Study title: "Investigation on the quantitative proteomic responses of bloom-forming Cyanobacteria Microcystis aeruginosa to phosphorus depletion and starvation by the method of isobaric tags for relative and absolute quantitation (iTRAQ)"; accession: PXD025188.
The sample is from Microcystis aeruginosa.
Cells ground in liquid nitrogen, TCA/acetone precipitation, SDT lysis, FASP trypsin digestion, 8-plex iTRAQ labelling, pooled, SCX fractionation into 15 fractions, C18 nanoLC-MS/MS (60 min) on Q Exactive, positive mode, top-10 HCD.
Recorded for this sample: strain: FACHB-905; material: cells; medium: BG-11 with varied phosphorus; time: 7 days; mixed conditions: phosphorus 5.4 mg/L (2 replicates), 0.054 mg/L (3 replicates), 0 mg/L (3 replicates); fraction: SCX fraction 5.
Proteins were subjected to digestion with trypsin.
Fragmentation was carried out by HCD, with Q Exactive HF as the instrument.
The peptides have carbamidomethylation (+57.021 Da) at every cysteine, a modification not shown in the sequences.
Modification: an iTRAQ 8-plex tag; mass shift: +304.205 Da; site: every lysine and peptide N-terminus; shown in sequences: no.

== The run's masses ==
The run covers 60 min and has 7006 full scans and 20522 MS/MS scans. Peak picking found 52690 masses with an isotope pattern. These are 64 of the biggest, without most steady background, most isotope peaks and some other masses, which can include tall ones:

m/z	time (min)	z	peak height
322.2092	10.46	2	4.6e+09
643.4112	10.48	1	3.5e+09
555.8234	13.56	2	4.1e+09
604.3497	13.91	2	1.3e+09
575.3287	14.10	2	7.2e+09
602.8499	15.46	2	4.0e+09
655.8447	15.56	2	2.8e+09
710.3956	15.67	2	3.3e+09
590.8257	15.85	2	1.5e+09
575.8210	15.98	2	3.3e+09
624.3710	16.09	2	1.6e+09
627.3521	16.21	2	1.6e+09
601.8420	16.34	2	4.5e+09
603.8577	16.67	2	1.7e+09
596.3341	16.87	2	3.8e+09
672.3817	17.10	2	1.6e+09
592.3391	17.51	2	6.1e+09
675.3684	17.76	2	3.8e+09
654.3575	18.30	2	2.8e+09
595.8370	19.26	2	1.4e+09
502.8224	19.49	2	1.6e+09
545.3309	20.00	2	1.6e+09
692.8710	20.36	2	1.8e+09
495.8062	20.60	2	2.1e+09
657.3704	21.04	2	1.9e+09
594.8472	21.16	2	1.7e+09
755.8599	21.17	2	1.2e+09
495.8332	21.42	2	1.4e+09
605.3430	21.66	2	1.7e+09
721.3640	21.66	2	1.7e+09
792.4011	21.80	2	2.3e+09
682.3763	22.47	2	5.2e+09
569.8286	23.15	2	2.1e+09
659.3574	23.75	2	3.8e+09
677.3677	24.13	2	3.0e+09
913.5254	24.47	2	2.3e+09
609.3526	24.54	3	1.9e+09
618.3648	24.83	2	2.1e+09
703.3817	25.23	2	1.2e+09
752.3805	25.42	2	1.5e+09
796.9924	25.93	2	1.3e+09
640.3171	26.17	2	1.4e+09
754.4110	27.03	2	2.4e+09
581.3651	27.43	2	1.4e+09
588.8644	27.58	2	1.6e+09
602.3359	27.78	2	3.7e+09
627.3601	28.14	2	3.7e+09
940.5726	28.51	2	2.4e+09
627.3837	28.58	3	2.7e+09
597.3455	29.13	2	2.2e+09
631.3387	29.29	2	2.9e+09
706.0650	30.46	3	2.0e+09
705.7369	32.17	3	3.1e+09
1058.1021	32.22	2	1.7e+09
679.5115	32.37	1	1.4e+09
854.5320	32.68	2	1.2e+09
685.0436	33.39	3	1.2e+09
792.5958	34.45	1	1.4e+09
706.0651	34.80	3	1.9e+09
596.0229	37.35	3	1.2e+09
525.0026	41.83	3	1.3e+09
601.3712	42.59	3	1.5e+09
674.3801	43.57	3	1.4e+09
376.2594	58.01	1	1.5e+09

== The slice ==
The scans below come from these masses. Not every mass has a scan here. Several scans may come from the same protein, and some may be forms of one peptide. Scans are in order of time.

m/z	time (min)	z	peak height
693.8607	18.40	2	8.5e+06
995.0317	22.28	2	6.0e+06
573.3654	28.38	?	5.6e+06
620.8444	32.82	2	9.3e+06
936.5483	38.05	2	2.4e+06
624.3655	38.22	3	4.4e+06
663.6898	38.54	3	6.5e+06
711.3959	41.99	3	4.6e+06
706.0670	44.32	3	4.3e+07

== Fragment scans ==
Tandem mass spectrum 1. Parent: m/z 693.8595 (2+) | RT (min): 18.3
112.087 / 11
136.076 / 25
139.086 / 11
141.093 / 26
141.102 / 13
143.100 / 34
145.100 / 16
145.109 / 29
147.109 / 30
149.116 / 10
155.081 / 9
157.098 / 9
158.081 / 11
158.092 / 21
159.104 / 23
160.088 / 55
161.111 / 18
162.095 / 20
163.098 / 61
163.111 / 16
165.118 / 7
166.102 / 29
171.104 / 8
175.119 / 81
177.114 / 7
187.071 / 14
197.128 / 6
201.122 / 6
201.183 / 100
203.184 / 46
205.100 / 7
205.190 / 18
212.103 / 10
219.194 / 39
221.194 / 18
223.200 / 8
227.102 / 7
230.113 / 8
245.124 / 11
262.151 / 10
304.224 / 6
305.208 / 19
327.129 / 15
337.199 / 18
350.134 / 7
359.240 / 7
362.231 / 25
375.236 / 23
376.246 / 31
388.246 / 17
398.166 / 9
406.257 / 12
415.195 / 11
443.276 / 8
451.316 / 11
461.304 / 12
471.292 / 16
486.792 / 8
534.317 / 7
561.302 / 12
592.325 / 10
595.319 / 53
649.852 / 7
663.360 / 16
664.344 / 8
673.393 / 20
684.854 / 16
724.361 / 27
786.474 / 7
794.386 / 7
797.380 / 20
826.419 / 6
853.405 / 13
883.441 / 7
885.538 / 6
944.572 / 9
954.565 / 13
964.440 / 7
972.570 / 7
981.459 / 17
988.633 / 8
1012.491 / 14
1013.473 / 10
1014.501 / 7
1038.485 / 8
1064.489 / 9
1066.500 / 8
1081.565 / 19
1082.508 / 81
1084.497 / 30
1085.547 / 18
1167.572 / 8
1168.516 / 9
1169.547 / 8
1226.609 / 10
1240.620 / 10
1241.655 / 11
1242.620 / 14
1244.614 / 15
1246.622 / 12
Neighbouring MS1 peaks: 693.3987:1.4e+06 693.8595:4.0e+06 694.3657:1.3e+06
Assignments: 175.119 = y1, 262.151 = y2, 375.236 = y3, 561.302 = y5, 724.361 = y6, 853.405 = y7, 981.459 = y8, 406.257 = b1, 534.317 = b2, 663.360 = b3, 826.419 = b4, 883.441 = b5, 1012.491 = b6, 158.092 = y1-NH3, 245.124 = y2-NH3, 964.440 = y8-NH3, 684.854 = precursor-H2O 2+, 112.087 = immonium R-NH3, 136.076 = immonium Y
Peptide: TQEYGEISR
Confidence in the match: 99%
Not ruled out: -
Protein: non-specific serine/threonine protein kinase (kaiC, B0JQ11)

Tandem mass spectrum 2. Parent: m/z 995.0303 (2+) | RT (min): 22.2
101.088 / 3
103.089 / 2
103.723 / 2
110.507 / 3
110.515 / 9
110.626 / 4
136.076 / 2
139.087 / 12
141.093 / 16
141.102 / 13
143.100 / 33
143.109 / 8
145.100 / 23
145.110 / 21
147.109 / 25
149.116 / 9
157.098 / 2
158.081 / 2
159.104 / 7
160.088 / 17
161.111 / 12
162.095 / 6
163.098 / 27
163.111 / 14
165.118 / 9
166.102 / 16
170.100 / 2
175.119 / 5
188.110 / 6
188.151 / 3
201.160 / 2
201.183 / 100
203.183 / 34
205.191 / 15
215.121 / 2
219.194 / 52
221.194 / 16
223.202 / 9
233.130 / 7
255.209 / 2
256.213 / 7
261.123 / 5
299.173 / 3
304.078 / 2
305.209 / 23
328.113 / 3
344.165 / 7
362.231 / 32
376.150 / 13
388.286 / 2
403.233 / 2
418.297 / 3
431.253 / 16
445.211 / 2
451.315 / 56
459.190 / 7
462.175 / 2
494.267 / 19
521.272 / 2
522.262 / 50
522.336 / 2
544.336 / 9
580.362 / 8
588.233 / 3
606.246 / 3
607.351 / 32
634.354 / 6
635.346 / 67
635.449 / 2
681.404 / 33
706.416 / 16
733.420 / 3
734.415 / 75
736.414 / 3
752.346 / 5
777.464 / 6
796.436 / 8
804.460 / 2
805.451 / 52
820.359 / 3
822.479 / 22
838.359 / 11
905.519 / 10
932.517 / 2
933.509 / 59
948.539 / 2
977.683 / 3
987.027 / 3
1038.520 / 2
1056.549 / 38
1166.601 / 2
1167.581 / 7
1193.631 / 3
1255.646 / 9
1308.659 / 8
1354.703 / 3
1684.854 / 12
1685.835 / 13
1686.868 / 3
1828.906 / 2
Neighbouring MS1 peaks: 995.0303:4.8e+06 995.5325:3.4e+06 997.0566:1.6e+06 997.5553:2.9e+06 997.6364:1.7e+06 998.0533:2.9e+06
Assignments: 451.315 = y1, 580.362 = y2, 681.404 = y3, 796.436 = y4, 1056.549 = y6, 1255.646 = y8, 1354.703 = y9, 362.231 = b1, 522.262 = b2, 635.346 = b3, 734.415 = b4, 805.451 = b5, 933.509 = b6, 1193.631 = b8, 1308.659 = b9, 1166.601 = y7-H2O, 1167.581 = y7-NH3, 494.267 = a2, 607.351 = a3, 706.416 = a4, 905.519 = a6, 261.123 = internal PY, 376.150 = internal PYD, 136.076 = immonium Y, 305.209 = whole tag
Peptide: GCLVAQPYDTEK
Confidence in the match: 99%
Not ruled out: -
Protein: Glycine--tRNA ligase alpha subunit (glyQ, B0JSD7)

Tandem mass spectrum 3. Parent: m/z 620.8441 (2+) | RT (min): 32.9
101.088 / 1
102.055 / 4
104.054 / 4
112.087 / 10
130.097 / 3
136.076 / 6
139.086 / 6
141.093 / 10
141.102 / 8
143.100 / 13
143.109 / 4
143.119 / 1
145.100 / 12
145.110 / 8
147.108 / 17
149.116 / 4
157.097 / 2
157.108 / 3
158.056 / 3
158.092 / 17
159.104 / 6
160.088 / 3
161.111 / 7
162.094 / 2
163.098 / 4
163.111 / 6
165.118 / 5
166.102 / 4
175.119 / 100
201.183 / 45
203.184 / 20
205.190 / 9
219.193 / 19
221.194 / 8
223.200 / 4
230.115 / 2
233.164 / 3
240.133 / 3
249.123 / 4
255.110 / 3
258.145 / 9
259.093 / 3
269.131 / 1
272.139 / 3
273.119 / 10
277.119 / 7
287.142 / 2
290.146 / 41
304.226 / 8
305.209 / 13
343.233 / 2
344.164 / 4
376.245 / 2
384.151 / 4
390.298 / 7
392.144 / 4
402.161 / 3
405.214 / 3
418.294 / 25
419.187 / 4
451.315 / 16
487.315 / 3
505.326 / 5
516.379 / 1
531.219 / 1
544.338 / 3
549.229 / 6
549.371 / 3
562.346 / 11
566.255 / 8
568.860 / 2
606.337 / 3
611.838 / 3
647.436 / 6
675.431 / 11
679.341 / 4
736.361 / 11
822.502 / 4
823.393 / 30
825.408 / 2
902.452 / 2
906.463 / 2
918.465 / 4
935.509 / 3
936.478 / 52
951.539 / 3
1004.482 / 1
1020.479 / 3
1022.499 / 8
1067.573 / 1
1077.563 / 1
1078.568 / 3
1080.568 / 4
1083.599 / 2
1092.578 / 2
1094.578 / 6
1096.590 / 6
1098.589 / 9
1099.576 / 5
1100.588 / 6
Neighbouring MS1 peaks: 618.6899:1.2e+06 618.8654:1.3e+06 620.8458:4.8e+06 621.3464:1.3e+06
Assignments: 175.119 = y1, 290.146 = y2, 419.187 = y3, 566.255 = y4, 679.341 = y5, 736.361 = y6, 823.393 = y7, 418.294 = b1, 505.326 = b2, 562.346 = b3, 675.431 = b4, 822.502 = b5, 951.539 = b6, 157.108 = y1-H2O, 158.092 = y1-NH3, 272.139 = y2-H2O, 273.119 = y2-NH3, 402.161 = y3-NH3, 549.229 = y4-NH3, 487.315 = b2-H2O, 544.338 = b3-H2O, 390.298 = a1, 647.436 = a4, 611.838 = precursor-H2O 2+, 240.133 = internal SGL-H2O, 258.145 = internal SGL, 392.144 = internal FED, 405.214 = internal SGLF, 102.055 = immonium E, 112.087 = immonium R-NH3
Peptide: LSGLFEDR
Confidence in the match: 99%
Not ruled out: -
Protein: non-specific serine/threonine protein kinase (kaiC, B0JQ11)

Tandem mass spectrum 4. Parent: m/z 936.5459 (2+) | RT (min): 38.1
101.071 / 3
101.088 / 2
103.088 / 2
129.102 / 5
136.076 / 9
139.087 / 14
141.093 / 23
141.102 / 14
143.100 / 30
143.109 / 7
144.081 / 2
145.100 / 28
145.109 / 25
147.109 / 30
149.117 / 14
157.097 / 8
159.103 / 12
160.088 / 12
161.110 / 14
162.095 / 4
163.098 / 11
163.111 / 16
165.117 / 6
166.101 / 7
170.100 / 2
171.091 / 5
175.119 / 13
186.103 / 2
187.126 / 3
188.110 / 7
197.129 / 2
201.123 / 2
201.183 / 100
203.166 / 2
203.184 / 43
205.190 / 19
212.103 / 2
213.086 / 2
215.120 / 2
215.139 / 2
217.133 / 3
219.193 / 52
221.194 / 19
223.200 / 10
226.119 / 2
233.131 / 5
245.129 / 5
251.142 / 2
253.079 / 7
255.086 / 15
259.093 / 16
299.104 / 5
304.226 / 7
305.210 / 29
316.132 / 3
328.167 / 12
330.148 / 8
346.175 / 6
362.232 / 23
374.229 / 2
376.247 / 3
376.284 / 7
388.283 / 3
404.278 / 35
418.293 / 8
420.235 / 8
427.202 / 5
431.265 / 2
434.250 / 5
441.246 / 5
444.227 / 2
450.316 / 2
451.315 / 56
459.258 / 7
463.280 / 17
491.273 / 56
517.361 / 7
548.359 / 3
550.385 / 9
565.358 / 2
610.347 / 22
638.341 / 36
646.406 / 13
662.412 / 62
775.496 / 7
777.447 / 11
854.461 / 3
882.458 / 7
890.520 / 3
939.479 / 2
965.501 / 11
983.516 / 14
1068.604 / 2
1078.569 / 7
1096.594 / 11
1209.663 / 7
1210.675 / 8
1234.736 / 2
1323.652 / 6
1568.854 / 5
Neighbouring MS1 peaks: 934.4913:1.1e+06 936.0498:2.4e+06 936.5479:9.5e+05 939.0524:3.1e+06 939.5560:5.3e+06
Assignments: 451.315 = y1, 565.358 = y2, 662.412 = y3, 775.496 = y4, 362.232 = b1, 491.273 = b2, 638.341 = b3, 882.458 = b5, 983.516 = b6, 1096.594 = b7, 1209.663 = b8, 965.501 = b6-H2O, 1078.569 = b7-H2O, 463.280 = a2, 610.347 = a3, 854.461 = a5, 1068.604 = a7, 346.175 = internal PFT, 459.258 = internal PFTI, 305.210 = whole tag, 1210.675 = b8 M+1
Peptide: GEFPFTIIPNK via the M+1 peak
Confidence in the match: 99%
Not ruled out: -
Protein: non-specific serine/threonine protein kinase (kaiC, B0JQ11)

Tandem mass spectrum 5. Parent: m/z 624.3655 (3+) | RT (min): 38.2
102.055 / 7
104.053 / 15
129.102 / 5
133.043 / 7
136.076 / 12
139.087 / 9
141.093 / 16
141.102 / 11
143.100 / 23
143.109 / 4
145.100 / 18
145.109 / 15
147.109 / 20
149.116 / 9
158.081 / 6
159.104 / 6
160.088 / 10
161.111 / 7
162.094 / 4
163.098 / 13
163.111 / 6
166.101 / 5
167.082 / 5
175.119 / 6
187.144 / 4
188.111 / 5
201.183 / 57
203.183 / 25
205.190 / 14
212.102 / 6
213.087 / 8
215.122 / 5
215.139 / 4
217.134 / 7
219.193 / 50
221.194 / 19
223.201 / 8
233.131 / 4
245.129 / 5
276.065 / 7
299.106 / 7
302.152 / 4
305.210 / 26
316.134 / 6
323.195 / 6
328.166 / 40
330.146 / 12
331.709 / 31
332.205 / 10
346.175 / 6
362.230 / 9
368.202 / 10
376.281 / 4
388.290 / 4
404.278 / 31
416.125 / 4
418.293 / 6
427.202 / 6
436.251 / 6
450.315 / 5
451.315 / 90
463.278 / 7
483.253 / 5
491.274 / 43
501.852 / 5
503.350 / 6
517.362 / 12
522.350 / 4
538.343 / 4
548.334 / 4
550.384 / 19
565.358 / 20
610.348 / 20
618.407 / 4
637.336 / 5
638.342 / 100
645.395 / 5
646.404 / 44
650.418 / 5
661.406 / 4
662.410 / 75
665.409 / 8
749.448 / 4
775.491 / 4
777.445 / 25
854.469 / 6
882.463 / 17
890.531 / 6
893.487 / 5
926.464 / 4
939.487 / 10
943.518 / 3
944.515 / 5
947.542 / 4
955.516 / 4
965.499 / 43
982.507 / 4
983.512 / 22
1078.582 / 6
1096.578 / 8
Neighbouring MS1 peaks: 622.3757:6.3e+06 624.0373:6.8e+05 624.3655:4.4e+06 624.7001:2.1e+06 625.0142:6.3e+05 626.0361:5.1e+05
Assignments: 451.315 = y1, 565.358 = y2, 662.410 = y3, 331.709 = y3 2+, 775.491 = y4, 362.230 = b1, 491.274 = b2, 638.342 = b3, 882.463 = b5, 983.512 = b6, 548.334 = y2-NH3, 323.195 = y3-NH3 2+, 965.499 = b6-H2O, 1078.582 = b7-H2O, 463.278 = a2, 610.348 = a3, 854.469 = a5, 955.516 = a6, 328.166 = internal PFT-H2O, 346.175 = internal PFT, 102.055 = immonium E, 305.210 = whole tag
Peptide: GEFPFTIIPNK
Confidence in the match: 99%
Not ruled out: -
Protein: non-specific serine/threonine protein kinase (kaiC, B0JQ11)

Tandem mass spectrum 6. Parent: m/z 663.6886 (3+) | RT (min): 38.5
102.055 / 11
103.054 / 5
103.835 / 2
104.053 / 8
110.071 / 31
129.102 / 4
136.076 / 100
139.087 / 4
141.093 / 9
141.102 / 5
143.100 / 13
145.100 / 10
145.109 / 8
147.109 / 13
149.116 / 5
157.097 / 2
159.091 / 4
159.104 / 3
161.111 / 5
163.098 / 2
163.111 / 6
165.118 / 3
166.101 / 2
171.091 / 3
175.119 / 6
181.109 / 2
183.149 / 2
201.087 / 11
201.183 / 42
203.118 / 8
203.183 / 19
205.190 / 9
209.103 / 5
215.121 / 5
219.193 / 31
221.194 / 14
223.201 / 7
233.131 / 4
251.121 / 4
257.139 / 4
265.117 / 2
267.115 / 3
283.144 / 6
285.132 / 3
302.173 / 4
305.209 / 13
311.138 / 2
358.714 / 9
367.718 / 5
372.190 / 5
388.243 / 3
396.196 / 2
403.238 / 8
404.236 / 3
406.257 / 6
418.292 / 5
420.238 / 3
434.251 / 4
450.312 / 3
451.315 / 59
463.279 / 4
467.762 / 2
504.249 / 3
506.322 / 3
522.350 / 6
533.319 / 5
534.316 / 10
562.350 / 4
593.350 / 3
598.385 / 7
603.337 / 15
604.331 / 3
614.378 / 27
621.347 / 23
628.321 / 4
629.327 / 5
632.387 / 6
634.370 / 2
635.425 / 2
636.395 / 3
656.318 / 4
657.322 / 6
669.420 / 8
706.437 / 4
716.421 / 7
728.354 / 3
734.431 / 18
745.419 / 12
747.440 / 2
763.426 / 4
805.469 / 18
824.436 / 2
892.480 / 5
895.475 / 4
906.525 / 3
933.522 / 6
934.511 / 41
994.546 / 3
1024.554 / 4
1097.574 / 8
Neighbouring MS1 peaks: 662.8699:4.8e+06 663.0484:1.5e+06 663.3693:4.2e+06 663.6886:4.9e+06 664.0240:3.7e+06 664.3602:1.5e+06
Same neutral mass as scan 2, in a different charge state, but 16 min later. The peaks in common include scan 2's b4, b5, b6 and y1.
Assignments: 451.315 = y1, 628.321 = y8 2+, 734.431 = b4, 805.469 = b5, 933.522 = b6, 562.350 = y2-H2O, 504.249 = b2-H2O, 716.421 = b4-H2O, 102.055 = immonium E, 136.076 = immonium Y
Peptide: GCLVAQPYDTEK
Confidence in the match: 85%
Not ruled out: -
Protein: Glycine--tRNA ligase alpha subunit (glyQ, B0JSD7)

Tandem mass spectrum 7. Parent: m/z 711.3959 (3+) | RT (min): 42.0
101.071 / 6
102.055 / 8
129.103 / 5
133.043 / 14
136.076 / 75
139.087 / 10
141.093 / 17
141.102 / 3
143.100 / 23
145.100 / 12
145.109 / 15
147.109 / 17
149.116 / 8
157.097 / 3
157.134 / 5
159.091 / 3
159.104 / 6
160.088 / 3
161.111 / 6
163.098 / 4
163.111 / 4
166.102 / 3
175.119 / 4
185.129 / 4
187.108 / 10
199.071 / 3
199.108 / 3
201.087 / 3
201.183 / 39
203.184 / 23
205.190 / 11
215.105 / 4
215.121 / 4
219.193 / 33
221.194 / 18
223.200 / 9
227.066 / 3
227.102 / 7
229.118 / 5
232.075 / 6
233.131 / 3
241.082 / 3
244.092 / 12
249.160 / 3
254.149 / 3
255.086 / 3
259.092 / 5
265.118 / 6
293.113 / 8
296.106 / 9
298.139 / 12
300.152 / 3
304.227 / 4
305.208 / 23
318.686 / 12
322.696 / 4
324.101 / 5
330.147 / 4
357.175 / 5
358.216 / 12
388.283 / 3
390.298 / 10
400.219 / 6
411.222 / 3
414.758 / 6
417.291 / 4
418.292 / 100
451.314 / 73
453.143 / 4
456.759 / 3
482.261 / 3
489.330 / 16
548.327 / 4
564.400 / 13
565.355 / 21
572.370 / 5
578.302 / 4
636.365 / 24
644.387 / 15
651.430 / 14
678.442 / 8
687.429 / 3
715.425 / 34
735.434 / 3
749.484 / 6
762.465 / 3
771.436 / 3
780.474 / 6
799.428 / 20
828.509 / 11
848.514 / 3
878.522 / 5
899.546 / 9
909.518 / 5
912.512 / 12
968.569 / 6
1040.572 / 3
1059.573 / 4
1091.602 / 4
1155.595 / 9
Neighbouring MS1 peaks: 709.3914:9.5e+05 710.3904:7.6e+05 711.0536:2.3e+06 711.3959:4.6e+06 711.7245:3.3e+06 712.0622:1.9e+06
Assignments: 451.314 = y1, 565.355 = y2, 678.442 = y3, 749.484 = y4, 878.522 = y5, 418.292 = b1, 489.330 = b2, 636.365 = b3, 799.428 = b4, 912.512 = b5, 1040.572 = b6, 1155.595 = b7, 548.327 = y2-NH3, 572.370 = b3-CH4SO, 735.434 = b4-CH4SO, 848.514 = b5-CH4SO, 1091.602 = b7-CH4SO, 390.298 = a1, 771.436 = a4, 300.152 = internal VEA, 357.175 = internal LQD, 101.071 = immonium Q, 102.055 = immonium E, 136.076 = immonium Y, 305.208 = whole tag
Peptide: LAM[+15.9949]YLQDVEAINK
Confidence in the match: 99%
Not ruled out: -
Protein: Glycine--tRNA ligase alpha subunit (glyQ, B0JSD7)

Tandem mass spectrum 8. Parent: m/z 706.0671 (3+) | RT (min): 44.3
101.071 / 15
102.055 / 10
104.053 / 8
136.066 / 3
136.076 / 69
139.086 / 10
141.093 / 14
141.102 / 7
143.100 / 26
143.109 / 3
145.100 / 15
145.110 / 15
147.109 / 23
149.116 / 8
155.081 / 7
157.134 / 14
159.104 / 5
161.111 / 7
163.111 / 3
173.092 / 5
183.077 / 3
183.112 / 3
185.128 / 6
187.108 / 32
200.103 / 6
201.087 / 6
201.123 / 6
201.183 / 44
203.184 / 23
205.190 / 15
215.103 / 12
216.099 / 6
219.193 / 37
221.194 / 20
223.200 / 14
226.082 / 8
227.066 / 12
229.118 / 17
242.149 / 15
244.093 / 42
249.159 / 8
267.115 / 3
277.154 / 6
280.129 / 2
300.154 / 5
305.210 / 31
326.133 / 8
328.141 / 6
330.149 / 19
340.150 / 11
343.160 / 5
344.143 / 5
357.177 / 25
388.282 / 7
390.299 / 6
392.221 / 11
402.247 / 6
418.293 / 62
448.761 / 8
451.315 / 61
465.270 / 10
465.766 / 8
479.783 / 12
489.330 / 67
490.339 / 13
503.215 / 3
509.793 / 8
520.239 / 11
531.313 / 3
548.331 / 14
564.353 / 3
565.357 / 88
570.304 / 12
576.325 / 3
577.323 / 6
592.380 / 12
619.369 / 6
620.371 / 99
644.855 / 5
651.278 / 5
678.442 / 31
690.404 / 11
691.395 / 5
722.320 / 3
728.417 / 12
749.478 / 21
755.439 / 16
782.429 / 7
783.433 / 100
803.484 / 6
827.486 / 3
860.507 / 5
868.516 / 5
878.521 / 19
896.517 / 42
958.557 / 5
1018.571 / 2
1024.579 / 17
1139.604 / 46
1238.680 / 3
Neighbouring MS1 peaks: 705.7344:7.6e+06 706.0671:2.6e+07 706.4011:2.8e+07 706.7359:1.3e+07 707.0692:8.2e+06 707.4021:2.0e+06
Relative to scan 7, the neutral mass is about 15.99 Da lighter. Recurring here: scan 7's b1, b2, y1, y2, y3, y4 and y5. Shifted by that mass: scan 7's b3 to 620.371, b4 to 783.433, b5 to 896.517, b6 to 1024.579, b7 to 1139.604.
Assignments: 451.315 = y1, 565.357 = y2, 678.442 = y3, 749.478 = y4, 878.521 = y5, 418.293 = b1, 489.330 = b2, 620.371 = b3, 783.433 = b4, 896.517 = b5, 1024.579 = b6, 1139.604 = b7, 1238.680 = b8, 548.331 = y2-NH3, 860.507 = y5-H2O, 390.299 = a1, 592.380 = a3, 755.439 = a4, 157.134 = internal AI-CO, 173.092 = internal EA-CO, 183.077 = internal EA-H2O, 185.128 = internal AI, 187.108 = internal DV-CO, 201.087 = internal EA, 201.123 = internal VE-CO, 215.103 = internal DV, 216.099 = internal QD-CO, 229.118 = internal VE, 242.149 = internal LQ, 244.093 = internal QD, 249.159 = internal YL-CO, 277.154 = internal YL, 300.154 = internal VEA, 326.133 = internal DVE-H2O, 343.160 = internal QDV, 344.143 = internal DVE, 357.177 = internal LQD, 520.239 = internal YLQD, 101.071 = immonium Q, 102.055 = immonium E, 104.053 = immonium M, 136.076 = immonium Y, 305.210 = whole tag
Peptide: LAMYLQDVEAINK
Confidence in the match: 99%
Not ruled out: -
Protein: Glycine--tRNA ligase alpha subunit (glyQ, B0JSD7)

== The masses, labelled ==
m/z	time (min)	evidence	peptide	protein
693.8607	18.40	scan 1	TQEYGEISR	kaiC
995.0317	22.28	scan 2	GCLVAQPYDTEK	glyQ
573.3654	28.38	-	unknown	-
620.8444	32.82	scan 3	LSGLFEDR	kaiC
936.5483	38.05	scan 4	GEFPFTIIPNK via the M+1 peak	kaiC
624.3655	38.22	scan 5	GEFPFTIIPNK	kaiC
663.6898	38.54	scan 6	GCLVAQPYDTEK	glyQ
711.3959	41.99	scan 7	LAM[+15.9949]YLQDVEAINK	glyQ
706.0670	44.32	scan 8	LAMYLQDVEAINK	glyQ

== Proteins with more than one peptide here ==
- Scans 1, 3, 4 and 5: 3 peptides of non-specific serine/threonine protein kinase (kaiC, B0JQ11). These scans cover residues 177-185, 225-235 and 498-505 of its 506 residues.
- Scans 2, 6, 7 and 8: 2 peptides of Glycine--tRNA ligase alpha subunit (glyQ, B0JSD7). These scans cover residues 20-31 and 166-178 of its 291 residues.